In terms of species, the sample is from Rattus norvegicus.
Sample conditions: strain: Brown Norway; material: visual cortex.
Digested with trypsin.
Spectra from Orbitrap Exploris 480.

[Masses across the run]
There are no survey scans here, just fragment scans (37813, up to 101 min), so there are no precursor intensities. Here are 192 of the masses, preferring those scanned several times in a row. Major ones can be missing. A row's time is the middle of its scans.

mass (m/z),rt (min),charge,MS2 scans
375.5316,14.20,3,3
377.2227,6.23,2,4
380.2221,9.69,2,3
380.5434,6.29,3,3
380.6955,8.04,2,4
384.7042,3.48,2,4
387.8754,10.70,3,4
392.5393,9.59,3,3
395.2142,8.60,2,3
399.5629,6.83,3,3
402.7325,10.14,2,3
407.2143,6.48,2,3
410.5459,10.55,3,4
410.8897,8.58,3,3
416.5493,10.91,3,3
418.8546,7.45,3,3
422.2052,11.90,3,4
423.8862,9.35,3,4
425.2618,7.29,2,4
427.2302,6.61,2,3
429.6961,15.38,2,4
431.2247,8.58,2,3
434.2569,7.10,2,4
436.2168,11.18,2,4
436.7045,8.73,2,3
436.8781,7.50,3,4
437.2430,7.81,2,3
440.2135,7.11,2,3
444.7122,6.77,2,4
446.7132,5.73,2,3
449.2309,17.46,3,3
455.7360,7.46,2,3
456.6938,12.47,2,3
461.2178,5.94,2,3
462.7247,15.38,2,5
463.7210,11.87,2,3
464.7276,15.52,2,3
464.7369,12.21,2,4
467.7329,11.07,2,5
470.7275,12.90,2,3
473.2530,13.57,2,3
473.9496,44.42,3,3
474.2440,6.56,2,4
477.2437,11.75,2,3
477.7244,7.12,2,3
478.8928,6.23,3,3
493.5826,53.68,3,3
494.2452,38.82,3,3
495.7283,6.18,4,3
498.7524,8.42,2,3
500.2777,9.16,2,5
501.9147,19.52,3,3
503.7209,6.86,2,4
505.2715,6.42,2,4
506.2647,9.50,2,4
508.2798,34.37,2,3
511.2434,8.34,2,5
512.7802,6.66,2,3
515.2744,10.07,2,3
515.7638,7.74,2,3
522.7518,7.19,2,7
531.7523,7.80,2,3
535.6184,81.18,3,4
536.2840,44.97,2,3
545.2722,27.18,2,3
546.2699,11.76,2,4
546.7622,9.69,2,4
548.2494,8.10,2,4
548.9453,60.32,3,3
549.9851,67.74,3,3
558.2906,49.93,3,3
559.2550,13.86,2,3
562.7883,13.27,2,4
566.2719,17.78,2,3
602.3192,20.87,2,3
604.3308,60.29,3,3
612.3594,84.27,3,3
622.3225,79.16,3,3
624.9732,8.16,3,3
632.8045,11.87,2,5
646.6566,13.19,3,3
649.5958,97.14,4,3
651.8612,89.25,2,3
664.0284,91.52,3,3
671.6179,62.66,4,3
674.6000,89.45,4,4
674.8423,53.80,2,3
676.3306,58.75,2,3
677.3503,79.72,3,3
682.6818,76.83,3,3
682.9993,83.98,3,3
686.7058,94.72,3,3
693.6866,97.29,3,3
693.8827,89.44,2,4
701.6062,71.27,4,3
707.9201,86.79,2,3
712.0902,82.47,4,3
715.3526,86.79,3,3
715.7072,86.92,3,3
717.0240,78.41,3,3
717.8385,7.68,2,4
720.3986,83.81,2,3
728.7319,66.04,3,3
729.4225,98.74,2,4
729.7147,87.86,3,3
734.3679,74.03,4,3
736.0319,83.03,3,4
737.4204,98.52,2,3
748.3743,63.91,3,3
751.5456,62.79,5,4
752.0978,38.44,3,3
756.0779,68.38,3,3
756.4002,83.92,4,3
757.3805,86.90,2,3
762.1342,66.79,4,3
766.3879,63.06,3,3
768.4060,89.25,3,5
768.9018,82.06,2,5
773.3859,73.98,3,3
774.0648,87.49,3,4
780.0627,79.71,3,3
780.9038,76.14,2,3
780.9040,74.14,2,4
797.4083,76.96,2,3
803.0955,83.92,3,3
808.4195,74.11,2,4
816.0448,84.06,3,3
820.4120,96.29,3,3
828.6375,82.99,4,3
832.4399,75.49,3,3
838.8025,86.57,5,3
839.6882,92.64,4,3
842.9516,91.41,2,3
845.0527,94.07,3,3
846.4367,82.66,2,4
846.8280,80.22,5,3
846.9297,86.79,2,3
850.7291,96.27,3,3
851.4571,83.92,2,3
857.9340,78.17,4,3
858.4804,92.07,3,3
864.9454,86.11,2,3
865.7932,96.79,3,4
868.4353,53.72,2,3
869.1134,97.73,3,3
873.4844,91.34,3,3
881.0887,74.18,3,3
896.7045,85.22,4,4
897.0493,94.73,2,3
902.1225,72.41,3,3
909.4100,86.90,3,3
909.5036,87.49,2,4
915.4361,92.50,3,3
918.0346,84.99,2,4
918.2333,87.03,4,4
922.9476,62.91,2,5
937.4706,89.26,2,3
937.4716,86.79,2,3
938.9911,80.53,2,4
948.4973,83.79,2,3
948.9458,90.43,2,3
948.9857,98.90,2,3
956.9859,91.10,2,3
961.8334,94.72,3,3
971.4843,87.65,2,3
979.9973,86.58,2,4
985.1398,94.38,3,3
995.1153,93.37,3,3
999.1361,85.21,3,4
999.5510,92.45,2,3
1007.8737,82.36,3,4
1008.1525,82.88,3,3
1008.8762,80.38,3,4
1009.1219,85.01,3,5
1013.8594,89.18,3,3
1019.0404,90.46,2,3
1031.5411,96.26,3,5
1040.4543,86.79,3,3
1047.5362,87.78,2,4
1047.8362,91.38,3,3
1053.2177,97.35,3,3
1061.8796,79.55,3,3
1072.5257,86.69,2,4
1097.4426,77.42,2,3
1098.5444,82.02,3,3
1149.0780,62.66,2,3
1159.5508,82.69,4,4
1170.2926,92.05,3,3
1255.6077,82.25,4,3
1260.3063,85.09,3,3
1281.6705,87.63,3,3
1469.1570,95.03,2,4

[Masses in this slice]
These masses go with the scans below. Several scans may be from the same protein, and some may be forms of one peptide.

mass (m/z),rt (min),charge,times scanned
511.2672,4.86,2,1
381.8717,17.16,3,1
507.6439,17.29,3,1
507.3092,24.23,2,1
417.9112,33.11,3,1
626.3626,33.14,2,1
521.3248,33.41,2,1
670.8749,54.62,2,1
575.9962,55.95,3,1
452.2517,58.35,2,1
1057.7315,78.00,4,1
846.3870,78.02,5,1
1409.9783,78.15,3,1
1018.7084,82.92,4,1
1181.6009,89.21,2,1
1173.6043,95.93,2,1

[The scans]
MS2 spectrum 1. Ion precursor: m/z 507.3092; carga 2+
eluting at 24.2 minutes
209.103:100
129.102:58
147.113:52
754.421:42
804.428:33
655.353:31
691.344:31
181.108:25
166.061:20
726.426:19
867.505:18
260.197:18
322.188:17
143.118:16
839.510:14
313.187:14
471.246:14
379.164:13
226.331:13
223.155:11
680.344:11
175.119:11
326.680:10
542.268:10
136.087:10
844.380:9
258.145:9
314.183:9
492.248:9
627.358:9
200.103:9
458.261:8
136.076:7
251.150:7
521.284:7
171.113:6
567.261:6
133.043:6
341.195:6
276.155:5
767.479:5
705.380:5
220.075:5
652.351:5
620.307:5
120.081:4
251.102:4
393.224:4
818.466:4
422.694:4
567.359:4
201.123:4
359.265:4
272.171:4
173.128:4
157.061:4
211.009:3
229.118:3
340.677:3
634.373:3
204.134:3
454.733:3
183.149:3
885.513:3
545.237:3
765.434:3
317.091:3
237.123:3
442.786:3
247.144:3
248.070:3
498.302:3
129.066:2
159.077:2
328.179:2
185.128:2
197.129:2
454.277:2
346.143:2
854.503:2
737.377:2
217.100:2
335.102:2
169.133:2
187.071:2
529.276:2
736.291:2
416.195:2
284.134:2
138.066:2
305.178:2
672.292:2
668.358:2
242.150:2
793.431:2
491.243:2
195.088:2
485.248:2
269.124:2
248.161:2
Annotation:
| m/z | ion |
|---|---|
| 147.113 | y1 +K |
| 260.197 | y2 +L |
| 359.265 | y3 +V |
| 442.786 | y8^2 |
| 485.248 | b4 |
| 542.268 | b5 +G |
| 655.353 | b6 +I |
| 328.179 | b6^2 |
| 754.421 | b7 +V |
| 867.505 | b8 +L |
| 129.102 | y1-H2O |
| 269.124 | b2-NH3 |
| 627.358 | a6 |
| 726.426 | a7 |
| 839.510 | a8 |
| 498.302 | prec-H2O^2 |
Match: ERAQGIVLK (98%)
From: Actin-related protein 2/3 complex subunit 5-like protein (Arpc5l, A1L108)

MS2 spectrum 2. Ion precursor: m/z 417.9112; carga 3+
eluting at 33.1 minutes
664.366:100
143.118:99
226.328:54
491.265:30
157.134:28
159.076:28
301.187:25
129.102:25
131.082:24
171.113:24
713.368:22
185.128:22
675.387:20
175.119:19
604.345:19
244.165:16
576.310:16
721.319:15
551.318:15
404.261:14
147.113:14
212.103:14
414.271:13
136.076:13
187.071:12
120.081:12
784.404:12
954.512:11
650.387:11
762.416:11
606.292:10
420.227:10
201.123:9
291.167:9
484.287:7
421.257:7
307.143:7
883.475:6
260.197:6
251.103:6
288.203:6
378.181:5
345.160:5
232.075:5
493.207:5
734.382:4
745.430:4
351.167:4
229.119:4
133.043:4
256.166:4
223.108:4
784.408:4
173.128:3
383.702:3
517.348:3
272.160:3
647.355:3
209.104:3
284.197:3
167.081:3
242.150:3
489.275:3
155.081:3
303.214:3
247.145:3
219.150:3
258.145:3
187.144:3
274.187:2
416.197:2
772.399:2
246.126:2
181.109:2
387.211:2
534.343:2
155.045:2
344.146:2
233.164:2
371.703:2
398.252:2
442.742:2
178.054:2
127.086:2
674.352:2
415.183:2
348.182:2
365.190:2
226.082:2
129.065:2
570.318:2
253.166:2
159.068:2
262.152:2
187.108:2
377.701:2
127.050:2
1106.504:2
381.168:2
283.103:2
Annotation:
| m/z | ion |
|---|---|
| 175.119 | y1 +R |
| 274.187 | y2 +V |
| 489.275 | y4 +SQ |
| 576.310 | y5 +S |
| 713.368 | y6 +H |
| 784.408 | y7 +A |
| 883.475 | y8 +V |
| 954.512 | y9 +A |
| 185.128 | b2 +LA |
| 348.182 | y6-H2O^2 |
| 383.702 | y7-H2O^2 |
| 745.430 | b8-H2O |
| 157.134 | a2 |
Match: LAIAVAHSSQVR (90%)
From: Leucine-rich repeat-containing protein 73 (Lrrc73, Q587K4)
Probably mixed in: ASALAC[Carbamidomethyl]LK/2 at m/z 417.23, with y1 147.113, b2 159.076, y2 260.197, y3 420.227, y4 491.265, y5 604.345, y6 675.387, y7 762.416

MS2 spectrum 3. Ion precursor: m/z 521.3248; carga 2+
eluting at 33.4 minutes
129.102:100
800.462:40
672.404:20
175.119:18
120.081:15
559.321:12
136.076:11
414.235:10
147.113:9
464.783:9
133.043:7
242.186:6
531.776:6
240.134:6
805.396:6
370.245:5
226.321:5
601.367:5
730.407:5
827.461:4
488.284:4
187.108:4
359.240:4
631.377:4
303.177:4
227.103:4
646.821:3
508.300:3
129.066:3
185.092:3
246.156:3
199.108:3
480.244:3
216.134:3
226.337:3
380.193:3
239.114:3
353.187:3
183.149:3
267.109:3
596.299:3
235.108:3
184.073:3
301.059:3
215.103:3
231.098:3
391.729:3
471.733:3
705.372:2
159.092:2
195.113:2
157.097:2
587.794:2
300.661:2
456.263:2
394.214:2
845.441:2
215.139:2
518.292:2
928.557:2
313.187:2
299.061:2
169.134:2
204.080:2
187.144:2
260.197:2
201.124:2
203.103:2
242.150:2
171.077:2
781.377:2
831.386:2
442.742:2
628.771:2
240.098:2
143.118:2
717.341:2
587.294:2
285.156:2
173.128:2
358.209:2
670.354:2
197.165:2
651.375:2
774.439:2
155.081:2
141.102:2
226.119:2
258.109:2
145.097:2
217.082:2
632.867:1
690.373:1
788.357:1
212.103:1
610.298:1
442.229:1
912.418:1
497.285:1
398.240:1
Annotation:
| m/z | ion |
|---|---|
| 175.119 | y1 +R |
| 359.240 | y3 +AL |
| 488.284 | y4 +E |
| 559.321 | y5 +A |
| 672.404 | y6 +L |
| 800.462 | y7 +Q |
| 928.557 | y8 +K |
| 464.783 | y8^2 |
| 242.186 | b2 +IK |
| 370.245 | b3 +Q |
| 391.729 | y7-H2O^2 |
| 313.187 | int. QLA |
| 442.229 | int. QLAE |
Match: IKQLAEALR (99%)
From: Leucine-rich repeat-containing protein 73 (Lrrc73, Q587K4)

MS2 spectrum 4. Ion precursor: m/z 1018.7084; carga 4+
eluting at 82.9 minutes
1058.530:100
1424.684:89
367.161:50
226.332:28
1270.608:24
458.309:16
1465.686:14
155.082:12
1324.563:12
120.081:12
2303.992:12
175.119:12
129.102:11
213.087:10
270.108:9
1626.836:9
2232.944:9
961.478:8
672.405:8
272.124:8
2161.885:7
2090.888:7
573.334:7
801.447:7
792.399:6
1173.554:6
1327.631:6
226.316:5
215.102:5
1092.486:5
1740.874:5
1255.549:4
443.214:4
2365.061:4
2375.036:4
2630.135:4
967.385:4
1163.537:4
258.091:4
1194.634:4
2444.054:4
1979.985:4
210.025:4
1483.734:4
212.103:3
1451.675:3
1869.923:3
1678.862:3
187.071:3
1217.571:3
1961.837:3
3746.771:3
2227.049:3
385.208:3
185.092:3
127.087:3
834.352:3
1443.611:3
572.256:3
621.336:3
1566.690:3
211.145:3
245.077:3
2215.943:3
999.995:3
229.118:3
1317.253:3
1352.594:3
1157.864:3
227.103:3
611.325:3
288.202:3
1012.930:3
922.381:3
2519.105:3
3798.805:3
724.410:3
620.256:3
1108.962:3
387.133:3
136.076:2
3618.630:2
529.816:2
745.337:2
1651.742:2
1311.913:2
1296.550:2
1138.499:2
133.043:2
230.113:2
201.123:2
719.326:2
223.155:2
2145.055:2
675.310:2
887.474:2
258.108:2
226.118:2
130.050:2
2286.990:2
Annotation:
| m/z | ion |
|---|---|
| 175.119 | y1 +R |
| 288.202 | y2 +L |
| 458.309 | y4 +GL |
| 573.334 | y5 +D |
| 672.405 | y6 +V |
| 801.447 | y7 +E |
| 961.478 | y8 +C[Carbamidomethyl] |
| 1058.530 | y9 +P |
| 1173.554 | y10 +D |
| 1270.608 | y11 +P |
| 1327.631 | y12 +G |
| 1424.684 | y13 +P |
| 215.102 | b2 +VD |
| 443.214 | b4 +ID |
| 572.256 | b5 +E |
| 719.326 | b6 +F |
| 834.352 | b7 +D |
| 1352.594 | b11 |
| 1451.675 | b12 +V |
| 1566.690 | b13 +D |
| 1961.837 | b16 +EHE |
| 2090.888 | b17 +E |
| 2232.944 | b19 +AA |
| 2303.992 | b20 +A |
| 2375.036 | b21 +A |
| 2519.105 | b23 +SG |
| 1324.563 | b24^2 +E |
| 2215.943 | b19-NH3 |
| 2444.054 | b22-H2O |
| 2630.135 | b24-H2O |
| 127.087 | int. PG-CO |
| 155.082 | int. PG |
| 185.092 | int. PD-CO |
| 187.071 | int. GE |
| 201.123 | int. DI-CO |
| 212.103 | int. AAS-H2O |
| 213.087 | int. PD |
| 227.103 | int. EP |
| 229.118 | int. DI |
| 230.113 | int. AAS |
| 245.077 | int. DE |
| 258.091 | int. PC[Carbamidomethyl] |
| 270.108 | int. GPD |
| 272.124 | int. EAA |
| 367.161 | int. PGPD |
| 385.208 | int. VDGL |
| 387.133 | int. PC[Carbamidomethyl]E |
| 120.081 | imm. F |
| 133.043 | imm. C(cam) |
Match: VDIDEFDENKFVDEHEEAAAASGEPGPDPC[Carbamidomethyl]EVDGLLR (99%)
From: Actin-related protein 2/3 complex subunit 5-like protein (Arpc5l, A1L108)

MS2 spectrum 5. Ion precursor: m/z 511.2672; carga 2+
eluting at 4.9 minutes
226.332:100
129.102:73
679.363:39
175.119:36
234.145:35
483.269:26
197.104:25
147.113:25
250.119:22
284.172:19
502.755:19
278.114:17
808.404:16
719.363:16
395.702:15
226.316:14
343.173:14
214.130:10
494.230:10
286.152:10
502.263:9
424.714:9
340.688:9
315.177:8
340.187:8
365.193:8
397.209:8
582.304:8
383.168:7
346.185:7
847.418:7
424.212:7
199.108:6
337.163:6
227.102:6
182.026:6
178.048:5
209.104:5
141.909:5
Annotation:
| m/z | ion |
|---|---|
| 175.119 | y1 +R |
| 679.363 | y6 |
| 340.187 | y6^2 |
| 808.404 | y7 +E |
| 214.130 | b2 +GR |
| 343.173 | b3 +E |
| 582.304 | b6 +PAA |
| 719.363 | b7 +H |
| 847.418 | b8 +Q |
| 424.212 | b8^2 |
| 286.152 | y2-NH3 |
| 395.702 | y7-H2O^2 |
| 197.104 | b2-NH3 |
| 494.230 | b5-NH3 |
| 315.177 | a3 |
| 502.263 | prec-H2O^2 |
| 502.755 | prec-NH3^2 |
| 337.163 | int. AHQ |
Match: GREPAAHQR (99%)
From: Leucine-rich repeat-containing protein 73 (Lrrc73, Q587K4)

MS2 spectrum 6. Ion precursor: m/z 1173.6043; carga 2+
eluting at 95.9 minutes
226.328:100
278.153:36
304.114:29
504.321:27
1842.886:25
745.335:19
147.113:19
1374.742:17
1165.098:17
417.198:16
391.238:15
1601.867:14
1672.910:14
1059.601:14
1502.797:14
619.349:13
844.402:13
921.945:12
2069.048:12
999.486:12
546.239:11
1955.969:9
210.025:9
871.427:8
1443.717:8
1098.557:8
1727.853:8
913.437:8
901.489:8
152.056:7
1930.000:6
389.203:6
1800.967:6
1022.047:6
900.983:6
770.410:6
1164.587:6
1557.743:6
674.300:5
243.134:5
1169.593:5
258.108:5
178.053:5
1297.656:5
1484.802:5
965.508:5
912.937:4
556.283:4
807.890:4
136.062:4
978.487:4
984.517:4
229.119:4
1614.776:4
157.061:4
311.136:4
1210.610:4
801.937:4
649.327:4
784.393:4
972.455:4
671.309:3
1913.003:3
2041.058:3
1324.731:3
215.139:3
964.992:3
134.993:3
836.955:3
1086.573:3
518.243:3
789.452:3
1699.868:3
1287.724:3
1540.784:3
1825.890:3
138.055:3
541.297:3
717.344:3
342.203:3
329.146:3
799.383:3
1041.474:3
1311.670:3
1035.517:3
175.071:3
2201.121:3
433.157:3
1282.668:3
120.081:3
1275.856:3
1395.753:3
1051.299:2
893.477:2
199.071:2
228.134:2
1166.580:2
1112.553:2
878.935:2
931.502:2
Annotation:
| m/z | ion |
|---|---|
| 147.113 | y1 +K |
| 278.153 | y2 +M |
| 391.238 | y3 +L |
| 504.321 | y4 +L |
| 619.349 | y5 +D |
| 789.452 | y7 +GI |
| 1059.601 | y9 +RN |
| 1374.742 | y12 +SLD |
| 1502.797 | y13 +Q |
| 1601.867 | y14 +V |
| 1672.910 | y15 +A |
| 836.955 | y15^2 |
| 1800.967 | y16 +Q |
| 900.983 | y16^2 |
| 1930.000 | y17 +E |
| 965.508 | y17^2 |
| 1022.047 | y18^2 +I |
| 1086.573 | y19^2 +E |
| 175.071 | b2 +SS |
| 304.114 | b3 +E |
| 417.198 | b4 +I |
| 546.239 | b5 +E |
| 674.300 | b6 +Q |
| 745.335 | b7 +A |
| 844.402 | b8 +V |
| 972.455 | b9 +Q |
| 1443.717 | b13 |
| 1557.743 | b14 +N |
| 1614.776 | b15 +G |
| 807.890 | b15^2 |
| 1727.853 | b16 +I |
| 1842.886 | b17 +D |
| 921.945 | b17^2 |
| 1955.969 | b18 +L |
| 978.487 | b18^2 |
| 2069.048 | b19 +L |
| 1484.802 | y13-H2O |
| 157.061 | b2-H2O |
| 1041.474 | b10-H2O |
| 799.383 | b15-NH3^2 |
| 912.937 | b17-H2O^2 |
| 913.437 | b17-NH3^2 |
| 389.203 | a4 |
| 518.243 | a5 |
| 717.344 | a7 |
| 1699.868 | a16 |
| 2041.058 | a19 |
| 1164.587 | prec-H2O^2 |
| 1165.098 | prec-NH3^2 |
| 215.139 | int. EI-CO |
| 228.134 | int. VQ |
| 229.119 | int. LD |
| 243.134 | int. EI |
| 258.108 | int. EQ |
| 311.136 | int. EQA-H2O |
| 329.146 | int. EQA |
| 342.203 | int. IDL |
| 901.489 | y16^2 M+1 |
Match: SSEIEQAVQSLDRNGIDLLMK (99%)
From: Actin-related protein 2/3 complex subunit 5-like protein (Arpc5l, A1L108)

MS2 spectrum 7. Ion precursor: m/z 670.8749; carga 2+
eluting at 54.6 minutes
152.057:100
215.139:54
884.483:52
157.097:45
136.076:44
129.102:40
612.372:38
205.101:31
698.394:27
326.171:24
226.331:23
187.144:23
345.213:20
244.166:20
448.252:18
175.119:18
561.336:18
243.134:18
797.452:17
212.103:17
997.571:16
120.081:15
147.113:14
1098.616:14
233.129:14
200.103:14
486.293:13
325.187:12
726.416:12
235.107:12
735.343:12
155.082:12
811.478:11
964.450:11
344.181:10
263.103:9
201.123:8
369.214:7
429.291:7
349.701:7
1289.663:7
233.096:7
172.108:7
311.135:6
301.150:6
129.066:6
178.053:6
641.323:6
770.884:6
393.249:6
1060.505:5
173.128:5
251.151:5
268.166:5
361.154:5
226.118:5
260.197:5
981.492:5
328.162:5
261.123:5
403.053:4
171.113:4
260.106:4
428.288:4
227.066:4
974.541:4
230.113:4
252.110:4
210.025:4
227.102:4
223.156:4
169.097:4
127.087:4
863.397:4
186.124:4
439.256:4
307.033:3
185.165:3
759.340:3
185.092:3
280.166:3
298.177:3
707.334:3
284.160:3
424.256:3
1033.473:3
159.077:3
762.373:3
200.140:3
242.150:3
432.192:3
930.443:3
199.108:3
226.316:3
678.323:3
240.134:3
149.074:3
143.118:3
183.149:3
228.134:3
Annotation:
| m/z | ion |
|---|---|
| 147.113 | y1 +K |
| 244.166 | y2 +P |
| 345.213 | y3 +T |
| 612.372 | y6 +PGI |
| 726.416 | y7 +N |
| 797.452 | y8 +A |
| 884.483 | y9 +S |
| 997.571 | y10 +L |
| 1098.616 | y11 +T |
| 243.134 | b2 +EL |
| 344.181 | b3 +T |
| 129.102 | y1-H2O |
| 298.177 | y6-NH3^2 |
| 326.171 | b3-H2O |
| 439.256 | b4-H2O |
| 215.139 | a2 |
| 268.166 | int. PGI |
| 369.214 | int. PGIT |
Match: ELTLSANPGITPK (99%)
From: Leucine-rich repeat-containing protein 73 (Lrrc73, Q587K4)
Probably mixed in: TMQAQPYSTMHNSNNYLHLSVSR/4 at m/z 670.57, with y1 175.119, b2 233.096, b3 361.154, b4 432.192, y4 448.252, y5 561.336, y6 698.394, y7 811.478, y8 974.541, y11 1289.663

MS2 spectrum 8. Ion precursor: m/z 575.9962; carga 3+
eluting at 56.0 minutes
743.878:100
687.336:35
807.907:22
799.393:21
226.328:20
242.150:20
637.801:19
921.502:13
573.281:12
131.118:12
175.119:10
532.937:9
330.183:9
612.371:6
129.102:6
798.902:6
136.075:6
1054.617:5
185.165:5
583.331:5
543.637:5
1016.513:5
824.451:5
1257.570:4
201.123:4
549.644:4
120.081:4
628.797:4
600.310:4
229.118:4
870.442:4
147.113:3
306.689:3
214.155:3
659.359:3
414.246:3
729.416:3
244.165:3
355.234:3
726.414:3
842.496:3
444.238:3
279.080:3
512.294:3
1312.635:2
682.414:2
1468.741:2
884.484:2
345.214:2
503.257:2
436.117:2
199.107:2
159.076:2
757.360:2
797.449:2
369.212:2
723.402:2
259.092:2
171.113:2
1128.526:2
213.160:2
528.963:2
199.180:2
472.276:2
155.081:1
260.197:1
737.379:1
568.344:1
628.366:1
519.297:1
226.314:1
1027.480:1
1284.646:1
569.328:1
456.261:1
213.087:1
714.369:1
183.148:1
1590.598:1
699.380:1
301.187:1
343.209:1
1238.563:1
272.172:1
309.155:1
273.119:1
Against scan 7, the neutral mass is about 385.23 Da heavier. Recurring here: that scan's y1, y2, y3, y6, y7, y8 and y9. Moved by the same mass: scan 7's b2 to 628.366 (b6 here), b3 to 729.416 (b7 here).
Annotation:
| m/z | ion |
|---|---|
| 147.113 | y1 +K |
| 244.165 | y2 +P |
| 345.214 | y3 +T |
| 612.371 | y6 +PGI |
| 306.689 | y6^2 |
| 726.414 | y7 +N |
| 797.449 | y8 +A |
| 884.484 | y9 +S |
| 628.366 | b6 |
| 729.416 | b7 +T |
| 842.496 | b8 +L |
| 129.102 | y1-H2O |
| 369.212 | b4-NH3 |
| 456.261 | b9-H2O^2 |
Match: SGLKELTLSANPGITPK (90%)
From: Leucine-rich repeat-containing protein 73 (Lrrc73, Q587K4)
Probably mixed in: KHPDADSLYVEEVDVGEAAPR/4 at m/z 575.03, with y1 175.119, y2 272.172, y3 343.209, y4 414.246, y6 600.310, y7 699.380, b9 1027.480

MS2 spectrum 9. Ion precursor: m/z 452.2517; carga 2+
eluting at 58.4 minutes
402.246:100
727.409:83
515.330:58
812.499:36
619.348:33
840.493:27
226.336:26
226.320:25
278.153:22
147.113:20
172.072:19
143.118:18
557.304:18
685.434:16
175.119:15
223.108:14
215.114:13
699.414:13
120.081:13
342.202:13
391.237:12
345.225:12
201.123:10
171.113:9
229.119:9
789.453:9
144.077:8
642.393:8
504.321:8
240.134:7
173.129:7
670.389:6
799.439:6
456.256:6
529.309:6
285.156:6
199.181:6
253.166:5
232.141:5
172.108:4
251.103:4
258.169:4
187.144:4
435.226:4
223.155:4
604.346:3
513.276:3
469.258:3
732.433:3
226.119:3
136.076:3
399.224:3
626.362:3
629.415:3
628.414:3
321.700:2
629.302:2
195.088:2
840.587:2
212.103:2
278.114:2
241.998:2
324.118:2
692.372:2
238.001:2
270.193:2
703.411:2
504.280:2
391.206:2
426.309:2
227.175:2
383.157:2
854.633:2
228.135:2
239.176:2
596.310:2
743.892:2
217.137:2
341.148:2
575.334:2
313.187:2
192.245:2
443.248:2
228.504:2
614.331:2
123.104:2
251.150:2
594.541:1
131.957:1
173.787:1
Compared with scan 6, this peptide measures about 1442.71 Da lighter. Recurring here: scan 6's y1, y2, y3, y4, y5 and y7. Shifted by that mass: scan 6's b15 to 172.072 (b2 here), b16 to 285.156 (b3 here).
Annotation:
| m/z | ion |
|---|---|
| 147.113 | y1 +K |
| 278.153 | y2 +M |
| 391.237 | y3 +L |
| 504.321 | y4 +L |
| 619.348 | y5 +D |
| 732.433 | y6 +I |
| 789.453 | y7 +G |
| 172.072 | b2 +NG |
| 285.156 | b3 +I |
| 383.157 | b4-NH3 |
| 144.077 | a2 |
| 443.248 | prec-H2O^2 |
Match: NGIDLLMK (99%)
From: Actin-related protein 2/3 complex subunit 5-like protein (Arpc5l, A1L108)

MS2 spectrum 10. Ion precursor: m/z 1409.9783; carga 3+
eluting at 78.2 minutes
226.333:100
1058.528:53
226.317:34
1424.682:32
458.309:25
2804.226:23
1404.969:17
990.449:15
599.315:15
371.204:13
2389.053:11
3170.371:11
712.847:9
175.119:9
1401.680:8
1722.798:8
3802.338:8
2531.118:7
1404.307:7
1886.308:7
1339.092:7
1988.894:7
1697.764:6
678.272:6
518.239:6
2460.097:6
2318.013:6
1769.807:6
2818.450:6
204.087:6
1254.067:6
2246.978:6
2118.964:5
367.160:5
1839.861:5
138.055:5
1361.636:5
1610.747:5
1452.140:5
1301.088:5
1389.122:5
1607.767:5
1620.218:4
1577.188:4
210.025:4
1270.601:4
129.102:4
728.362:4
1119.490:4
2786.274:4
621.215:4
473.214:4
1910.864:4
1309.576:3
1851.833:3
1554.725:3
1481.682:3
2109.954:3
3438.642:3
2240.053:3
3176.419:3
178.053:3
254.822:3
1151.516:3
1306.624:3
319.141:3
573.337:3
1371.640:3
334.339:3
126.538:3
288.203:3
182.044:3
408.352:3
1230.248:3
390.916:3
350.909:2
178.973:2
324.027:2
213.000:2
Relative to scan 4, this peptide measures about 156.11 Da heavier. Shared peaks include that scan's y1, y2, y4, y5, y9, y11 and y13. Shifted by that mass: scan 4's b2 to 371.204 (b3 here), b4 to 599.315 (b5 here), b5 to 728.362 (b6 here), b7 to 990.449 (b8 here), b12 to 1607.767 (b13 here).
Annotation:
| m/z | ion |
|---|---|
| 175.119 | y1 +R |
| 288.203 | y2 +L |
| 458.309 | y4 +GL |
| 573.337 | y5 +D |
| 1058.528 | y9 |
| 1270.601 | y11 +PD |
| 1424.682 | y13 +PG |
| 712.847 | y13^2 |
| 1610.747 | y15 +GE |
| 1697.764 | y16 +S |
| 1839.861 | y18 +AA |
| 1910.864 | y19 +A |
| 371.204 | b3 +RVD |
| 599.315 | b5 +ID |
| 728.362 | b6 +E |
| 990.449 | b8 +FD |
| 1119.490 | b9 +E |
| 1361.636 | b11 +NK |
| 1607.767 | b13 +FV |
| 1722.798 | b14 +D |
| 1851.833 | b15 +E |
| 1988.894 | b16 +H |
| 2246.978 | b18 +EE |
| 2318.013 | b19 +A |
| 2389.053 | b20 +A |
| 2460.097 | b21 +A |
| 2531.118 | b22 +A |
| 1309.576 | b23^2 +S |
| 2804.226 | b25 +GE |
| 3170.371 | b29 |
| 1301.088 | b23-NH3^2 |
| 1577.188 | b29-NH3^2 |
| 1404.307 | prec-NH3^3 |
| 367.160 | int. PGPD |
Match: RVDIDEFDENKFVDEHEEAAAASGEPGPDPC[Carbamidomethyl]EVDGLLR (99%)
From: Actin-related protein 2/3 complex subunit 5-like protein (Arpc5l, A1L108)

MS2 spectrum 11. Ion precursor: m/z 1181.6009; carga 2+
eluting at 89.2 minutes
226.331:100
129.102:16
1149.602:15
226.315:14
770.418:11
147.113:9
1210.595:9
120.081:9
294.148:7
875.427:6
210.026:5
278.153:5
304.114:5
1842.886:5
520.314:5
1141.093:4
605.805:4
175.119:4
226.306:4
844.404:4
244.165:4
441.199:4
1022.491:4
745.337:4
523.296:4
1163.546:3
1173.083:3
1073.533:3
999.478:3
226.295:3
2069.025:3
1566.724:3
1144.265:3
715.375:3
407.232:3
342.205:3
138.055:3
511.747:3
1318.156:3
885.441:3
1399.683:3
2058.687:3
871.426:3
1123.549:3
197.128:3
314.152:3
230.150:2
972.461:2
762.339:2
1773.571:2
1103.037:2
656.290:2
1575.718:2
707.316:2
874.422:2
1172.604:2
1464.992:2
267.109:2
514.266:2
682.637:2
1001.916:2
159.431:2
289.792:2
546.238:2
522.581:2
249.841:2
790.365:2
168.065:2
Against scan 6, the neutral mass is about 15.99 Da heavier. Recurring here: that scan's b3, b5, b7, b8, b9, b17 and y1. Shifted by that mass: scan 6's y2 to 294.148, y3 to 407.232, y4 to 520.314.
Annotation:
| m/z | ion |
|---|---|
| 147.113 | y1 +K |
| 294.148 | y2 +M[Oxidation] |
| 407.232 | y3 +L |
| 520.314 | y4 +L |
| 304.114 | b3 +SSE |
| 546.238 | b5 +IE |
| 745.337 | b7 +QA |
| 844.404 | b8 +V |
| 972.461 | b9 +Q |
| 1842.886 | b17 |
| 129.102 | y1-H2O |
| 230.150 | y2-CH4SO |
| 656.290 | b6-H2O |
| 1149.602 | prec-CH4SO^2 |
| 1172.604 | prec-H2O^2 |
| 1173.083 | prec-NH3^2 |
Match: SSEIEQAVQSLDRNGIDLLM[Oxidation]K (90%)
From: Actin-related protein 2/3 complex subunit 5-like protein (Arpc5l, A1L108)

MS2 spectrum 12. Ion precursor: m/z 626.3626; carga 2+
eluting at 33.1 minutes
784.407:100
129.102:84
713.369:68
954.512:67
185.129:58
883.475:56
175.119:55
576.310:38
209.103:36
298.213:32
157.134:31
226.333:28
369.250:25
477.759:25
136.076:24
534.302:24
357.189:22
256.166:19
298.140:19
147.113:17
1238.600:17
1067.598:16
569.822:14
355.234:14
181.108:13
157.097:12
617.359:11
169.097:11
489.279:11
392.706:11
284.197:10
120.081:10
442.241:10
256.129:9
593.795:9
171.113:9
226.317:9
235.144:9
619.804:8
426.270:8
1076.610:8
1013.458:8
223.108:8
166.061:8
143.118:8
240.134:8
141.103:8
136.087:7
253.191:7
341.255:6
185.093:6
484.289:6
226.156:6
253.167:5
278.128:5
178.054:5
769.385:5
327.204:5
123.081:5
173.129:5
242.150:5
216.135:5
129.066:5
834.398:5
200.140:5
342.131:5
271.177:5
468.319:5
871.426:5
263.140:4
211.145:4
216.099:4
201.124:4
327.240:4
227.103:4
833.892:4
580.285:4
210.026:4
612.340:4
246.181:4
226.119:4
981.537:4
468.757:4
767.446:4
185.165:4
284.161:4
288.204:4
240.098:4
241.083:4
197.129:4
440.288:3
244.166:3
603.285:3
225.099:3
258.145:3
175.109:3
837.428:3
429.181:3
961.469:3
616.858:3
Same neutral mass as scan 2, in a different charge state and at about the same time. The peaks in common include scan 2's b2, y1, y4, y5, y6, y7, y8 and y9.
Annotation:
| m/z | ion |
|---|---|
| 175.119 | y1 +R |
| 489.279 | y4 +SQV |
| 576.310 | y5 +S |
| 713.369 | y6 +H |
| 357.189 | y6^2 |
| 784.407 | y7 +A |
| 392.706 | y7^2 |
| 883.475 | y8 +V |
| 442.241 | y8^2 |
| 954.512 | y9 +A |
| 477.759 | y9^2 |
| 1067.598 | y10 +I |
| 534.302 | y10^2 |
| 569.822 | y11^2 +A |
| 185.129 | b2 +LA |
| 298.213 | b3 +I |
| 369.250 | b4 +A |
| 468.319 | b5 +V |
| 468.757 | y9-H2O^2 |
| 157.134 | a2 |
| 341.255 | a4 |
| 617.359 | prec-H2O^2 |
| 143.118 | int. AV-CO |
| 171.113 | int. AV |
| 181.108 | int. AH-CO |
| 209.103 | int. AH |
| 216.099 | int. SQ |
| 225.099 | int. HS |
| 242.150 | int. AVA |
| 256.166 | int. AIA |
| 284.197 | int. IAV |
| 355.234 | int. AIAV |
Match: LAIAVAHSSQVR (99%)
From: Leucine-rich repeat-containing protein 73 (Lrrc73, Q587K4)

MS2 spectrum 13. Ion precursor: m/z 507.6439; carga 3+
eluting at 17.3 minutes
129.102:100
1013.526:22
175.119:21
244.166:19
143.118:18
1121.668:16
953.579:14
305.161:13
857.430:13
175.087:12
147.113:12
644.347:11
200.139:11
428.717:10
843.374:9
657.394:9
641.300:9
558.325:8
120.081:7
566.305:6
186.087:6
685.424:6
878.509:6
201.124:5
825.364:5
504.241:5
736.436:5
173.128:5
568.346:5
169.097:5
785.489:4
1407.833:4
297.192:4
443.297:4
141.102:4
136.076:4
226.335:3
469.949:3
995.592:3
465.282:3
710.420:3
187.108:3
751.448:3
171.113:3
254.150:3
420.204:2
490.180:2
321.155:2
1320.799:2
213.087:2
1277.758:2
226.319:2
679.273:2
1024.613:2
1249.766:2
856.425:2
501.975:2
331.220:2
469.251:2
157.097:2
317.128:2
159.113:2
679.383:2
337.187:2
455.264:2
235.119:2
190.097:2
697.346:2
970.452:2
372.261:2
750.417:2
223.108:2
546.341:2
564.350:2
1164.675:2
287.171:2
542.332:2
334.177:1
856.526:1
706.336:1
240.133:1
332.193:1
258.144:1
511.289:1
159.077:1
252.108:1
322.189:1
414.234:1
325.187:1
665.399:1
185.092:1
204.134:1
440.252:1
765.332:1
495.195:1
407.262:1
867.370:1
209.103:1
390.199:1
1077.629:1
Annotation:
| m/z | ion |
|---|---|
| 147.113 | y1 +K |
| 244.166 | y2 +P |
| 372.261 | y3 +K |
| 443.297 | y4 +A |
| 558.325 | y5 +D |
| 657.394 | y6 +V |
| 785.489 | y7 +K |
| 856.526 | y8 +A |
| 953.579 | y9 +P |
| 1024.613 | y10 +A |
| 1121.668 | y11 +P |
| 1249.766 | y12 +K |
| 1320.799 | y13 +A |
| 1407.833 | y14 +S |
| 469.949 | y14^3 |
| 201.124 | b2 +LS |
| 568.346 | b6 |
| 665.399 | b7 +P |
| 736.436 | b8 +A |
| 1277.758 | b13 |
| 129.102 | y1-H2O |
| 254.150 | b3-H2O |
| 173.128 | a2 |
| 240.133 | int. APA |
| 287.171 | int. SAK |
| 297.192 | int. AKP |
| 337.187 | int. PAPA |
| 414.234 | int. AKVD |
| 465.282 | int. PAPAK |
| 511.289 | int. PAKVD |
| 564.350 | int. PAPAKV |
Match: LSAKPAPAKVDAKPK (99%)
From: High mobility group nucleosomal binding domain 1, isoform CRA_c (Hmgn1, A6KPS4)

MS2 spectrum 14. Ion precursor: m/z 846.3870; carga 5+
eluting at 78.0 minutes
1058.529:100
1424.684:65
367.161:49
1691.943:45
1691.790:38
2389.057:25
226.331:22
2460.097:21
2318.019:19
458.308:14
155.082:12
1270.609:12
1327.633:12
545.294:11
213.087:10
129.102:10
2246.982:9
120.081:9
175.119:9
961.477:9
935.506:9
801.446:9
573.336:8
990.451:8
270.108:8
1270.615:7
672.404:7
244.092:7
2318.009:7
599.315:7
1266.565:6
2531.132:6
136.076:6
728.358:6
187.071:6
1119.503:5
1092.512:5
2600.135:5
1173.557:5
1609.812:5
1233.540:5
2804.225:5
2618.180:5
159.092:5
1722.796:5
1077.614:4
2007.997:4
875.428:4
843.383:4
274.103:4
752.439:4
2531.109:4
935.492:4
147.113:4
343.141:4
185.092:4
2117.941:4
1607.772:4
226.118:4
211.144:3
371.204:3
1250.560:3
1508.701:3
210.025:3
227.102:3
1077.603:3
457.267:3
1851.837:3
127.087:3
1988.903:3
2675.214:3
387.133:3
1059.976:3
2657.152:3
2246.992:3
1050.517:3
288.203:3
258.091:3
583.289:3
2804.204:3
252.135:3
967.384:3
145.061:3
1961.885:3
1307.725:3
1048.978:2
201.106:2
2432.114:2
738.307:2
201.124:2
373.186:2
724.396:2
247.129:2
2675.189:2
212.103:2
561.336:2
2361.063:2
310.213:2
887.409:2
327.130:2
Same neutral mass as scan 10, at another charge and at about the same time. Recurring here: scan 10's b25, y1, y2, y4, y5, y9, y11 and y13.
Annotation:
| m/z | ion |
|---|---|
| 175.119 | y1 +R |
| 288.203 | y2 +L |
| 458.308 | y4 +GL |
| 573.336 | y5 +D |
| 672.404 | y6 +V |
| 801.446 | y7 +E |
| 961.477 | y8 +C[Carbamidomethyl] |
| 1058.529 | y9 +P |
| 1173.557 | y10 +D |
| 1270.609 | y11 +P |
| 1327.633 | y12 +G |
| 1424.684 | y13 +P |
| 371.204 | b3 +RVD |
| 599.315 | b5 +ID |
| 728.358 | b6 +E |
| 875.428 | b7 +F |
| 990.451 | b8 +D |
| 1119.503 | b9 +E |
| 1233.540 | b10 +N |
| 1508.701 | b12 +KF |
| 1607.772 | b13 +V |
| 1722.796 | b14 +D |
| 1851.837 | b15 +E |
| 1988.903 | b16 +H |
| 2117.941 | b17 +E |
| 2246.982 | b18 +E |
| 2318.019 | b19 +A |
| 2389.057 | b20 +A |
| 2460.097 | b21 +A |
| 2531.132 | b22 +A |
| 2618.180 | b23 +S |
| 2675.189 | b24 +G |
| 2804.225 | b25 +E |
| 120.081 | b2-NH3^2 |
| 2600.135 | b23-H2O |
| 2361.063 | a20 |
| 2432.114 | a21 |
| 127.087 | int. PG-CO |
| 145.061 | int. SG |
| 155.082 | int. PG |
| 185.092 | int. PD-CO |
| 187.071 | int. GE |
| 213.087 | int. PD |
| 227.102 | int. EP |
| 244.092 | int. EN |
| 252.135 | int. PGP |
| 258.091 | int. PC[Carbamidomethyl] |
| 270.108 | int. GPD |
| 274.103 | int. SGE |
| 367.161 | int. PGPD |
| 387.133 | int. PC[Carbamidomethyl]E |
Match: RVDIDEFDENKFVDEHEEAAAASGEPGPDPC[Carbamidomethyl]EVDGLLR (99%)
From: Actin-related protein 2/3 complex subunit 5-like protein (Arpc5l, A1L108)

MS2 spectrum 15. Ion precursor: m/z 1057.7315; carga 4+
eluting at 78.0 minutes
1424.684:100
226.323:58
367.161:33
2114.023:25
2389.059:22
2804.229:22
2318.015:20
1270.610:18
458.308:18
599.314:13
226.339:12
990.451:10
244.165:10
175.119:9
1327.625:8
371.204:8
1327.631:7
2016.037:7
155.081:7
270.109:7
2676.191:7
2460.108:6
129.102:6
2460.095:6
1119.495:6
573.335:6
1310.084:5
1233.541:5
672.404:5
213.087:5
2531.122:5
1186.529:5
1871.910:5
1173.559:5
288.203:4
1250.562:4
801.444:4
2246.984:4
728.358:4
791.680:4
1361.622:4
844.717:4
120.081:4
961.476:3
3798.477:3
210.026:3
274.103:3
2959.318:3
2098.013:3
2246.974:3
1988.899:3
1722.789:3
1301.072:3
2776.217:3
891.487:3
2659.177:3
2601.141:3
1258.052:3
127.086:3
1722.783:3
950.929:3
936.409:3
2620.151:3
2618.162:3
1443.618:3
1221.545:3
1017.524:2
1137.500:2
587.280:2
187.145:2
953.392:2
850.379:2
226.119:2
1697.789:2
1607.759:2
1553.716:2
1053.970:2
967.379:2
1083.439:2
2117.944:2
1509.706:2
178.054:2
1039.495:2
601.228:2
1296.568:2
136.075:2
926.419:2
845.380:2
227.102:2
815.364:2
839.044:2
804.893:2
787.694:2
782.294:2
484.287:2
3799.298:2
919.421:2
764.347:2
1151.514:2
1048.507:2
The same neutral mass as scan 14, at another charge and at about the same time. Shared peaks include scan 14's y5, y6, y7, y8, y10, y11, y12 and y13.
Annotation:
| m/z | ion |
|---|---|
| 175.119 | y1 +R |
| 288.203 | y2 +L |
| 458.308 | y4 +GL |
| 573.335 | y5 +D |
| 672.404 | y6 +V |
| 801.444 | y7 +E |
| 961.476 | y8 +C[Carbamidomethyl] |
| 1173.559 | y10 +DP |
| 587.280 | y10^2 |
| 1270.610 | y11 +P |
| 1327.631 | y12 +G |
| 1424.684 | y13 +P |
| 1553.716 | y14 +E |
| 1697.789 | y16 +SG |
| 371.204 | b3 +RVD |
| 484.287 | b4 +I |
| 599.314 | b5 +D |
| 728.358 | b6 +E |
| 990.451 | b8 +FD |
| 1119.495 | b9 +E |
| 1233.541 | b10 +N |
| 1361.622 | b11 +K |
| 1607.759 | b13 +FV |
| 1722.789 | b14 +D |
| 926.419 | b15^2 +E |
| 1988.899 | b16 +H |
| 2117.944 | b17 +E |
| 2246.984 | b18 +E |
| 2318.015 | b19 +A |
| 2389.059 | b20 +A |
| 2460.095 | b21 +A |
| 2531.122 | b22 +A |
| 2618.162 | b23 +S |
| 2804.229 | b25 +GE |
| 120.081 | b2-NH3^2 |
| 1186.529 | b20-NH3^2 |
| 1221.545 | b21-H2O^2 |
| 2601.141 | b23-NH3 |
| 1301.072 | b23-NH3^2 |
| 2776.217 | a25 |
| 127.086 | int. PG-CO |
| 155.081 | int. PG |
| 213.087 | int. PD |
| 227.102 | int. EP |
| 270.109 | int. GPD |
| 274.103 | int. SGE |
| 367.161 | int. PGPD |
| 601.228 | int. PC[Carbamidomethyl]EVD |
Match: RVDIDEFDENKFVDEHEEAAAASGEPGPDPC[Carbamidomethyl]EVDGLLR (98%)
From: Actin-related protein 2/3 complex subunit 5-like protein (Arpc5l, A1L108)

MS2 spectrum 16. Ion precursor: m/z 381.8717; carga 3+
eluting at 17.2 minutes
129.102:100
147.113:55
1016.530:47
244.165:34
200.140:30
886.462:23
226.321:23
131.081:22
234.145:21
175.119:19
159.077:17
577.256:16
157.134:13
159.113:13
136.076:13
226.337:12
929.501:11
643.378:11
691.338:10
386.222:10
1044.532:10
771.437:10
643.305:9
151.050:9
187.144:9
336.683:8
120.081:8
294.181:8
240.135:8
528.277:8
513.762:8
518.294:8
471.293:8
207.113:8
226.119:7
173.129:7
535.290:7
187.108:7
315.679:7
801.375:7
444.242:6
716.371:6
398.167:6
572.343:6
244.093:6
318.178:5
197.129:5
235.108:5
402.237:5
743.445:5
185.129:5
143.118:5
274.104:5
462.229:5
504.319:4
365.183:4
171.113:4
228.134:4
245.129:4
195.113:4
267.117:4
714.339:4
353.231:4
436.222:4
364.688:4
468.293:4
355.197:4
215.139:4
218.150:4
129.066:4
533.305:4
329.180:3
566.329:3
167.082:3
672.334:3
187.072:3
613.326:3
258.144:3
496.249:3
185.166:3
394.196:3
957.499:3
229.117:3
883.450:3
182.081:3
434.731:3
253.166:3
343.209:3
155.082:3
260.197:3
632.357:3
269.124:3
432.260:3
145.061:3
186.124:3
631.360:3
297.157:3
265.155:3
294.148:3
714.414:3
Annotation:
| m/z | ion |
|---|---|
| 147.113 | y1 +K |
| 244.165 | y2 +P |
| 444.242 | y4 +AE |
| 572.343 | y5 +K |
| 643.378 | y6 +A |
| 714.414 | y7 +A |
| 771.437 | y8 +G |
| 386.222 | y8^2 |
| 886.462 | y9 +D |
| 957.499 | y10 +A |
| 1044.532 | y11 +S |
| 187.108 | b2 +VS |
| 258.144 | b3 +A |
| 129.102 | y1-H2O |
| 355.197 | y3-H2O |
| 434.731 | y9-H2O^2 |
| 513.762 | y11-H2O^2 |
| 240.135 | b3-H2O |
| 159.113 | a2 |
| 244.093 | int. ADG |
| 274.104 | int. SAD |
| 329.180 | int. KAE |
Match: VSADGAAKAEPK (99%)
From: High mobility group nucleosomal binding domain 1, isoform CRA_c (Hmgn1, A6KPS4)

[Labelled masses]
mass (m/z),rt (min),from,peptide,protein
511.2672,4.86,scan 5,GREPAAHQR,Lrrc73
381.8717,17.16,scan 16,VSADGAAKAEPK,Hmgn1
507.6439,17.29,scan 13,LSAKPAPAKVDAKPK,Hmgn1
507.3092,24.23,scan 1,ERAQGIVLK,Arpc5l
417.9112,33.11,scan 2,LAIAVAHSSQVR,Lrrc73
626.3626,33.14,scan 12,LAIAVAHSSQVR,Lrrc73
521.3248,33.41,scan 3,IKQLAEALR,Lrrc73
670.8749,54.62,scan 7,ELTLSANPGITPK,Lrrc73
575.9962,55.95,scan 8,SGLKELTLSANPGITPK,Lrrc73
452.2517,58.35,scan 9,NGIDLLMK,Arpc5l
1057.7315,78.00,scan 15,RVDIDEFDENKFVDEHEEAAAASGEPGPDPC[Carbamidomethyl]EVDGLLR,Arpc5l
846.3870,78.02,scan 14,RVDIDEFDENKFVDEHEEAAAASGEPGPDPC[Carbamidomethyl]EVDGLLR,Arpc5l
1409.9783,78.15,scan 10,RVDIDEFDENKFVDEHEEAAAASGEPGPDPC[Carbamidomethyl]EVDGLLR,Arpc5l
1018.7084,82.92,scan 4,VDIDEFDENKFVDEHEEAAAASGEPGPDPC[Carbamidomethyl]EVDGLLR,Arpc5l
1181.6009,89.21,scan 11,SSEIEQAVQSLDRNGIDLLM[Oxidation]K,Arpc5l
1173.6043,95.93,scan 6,SSEIEQAVQSLDRNGIDLLMK,Arpc5l

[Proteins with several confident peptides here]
- Scans 1, 4, 6, 9, 10, 11, 14 and 15: 5 peptides of Actin-related protein 2/3 complex subunit 5-like protein (Arpc5l, A1L108). These scans cover residues 12-49, 75-83 and 90-110 of its 153 residues.
- Scans 2, 3, 5, 7, 8 and 12: 5 peptides of Leucine-rich repeat-containing protein 73 (Lrrc73, Q587K4). These scans cover residues 74-82, 144-160, 165-176 and 276-284 of its 316 residues.
- Scans 13 and 16: 2 peptides of High mobility group nucleosomal binding domain 1, isoform CRA_c (Hmgn1, A6KPS4). These scans cover residues 6-17 and 23-37 of its 107 residues.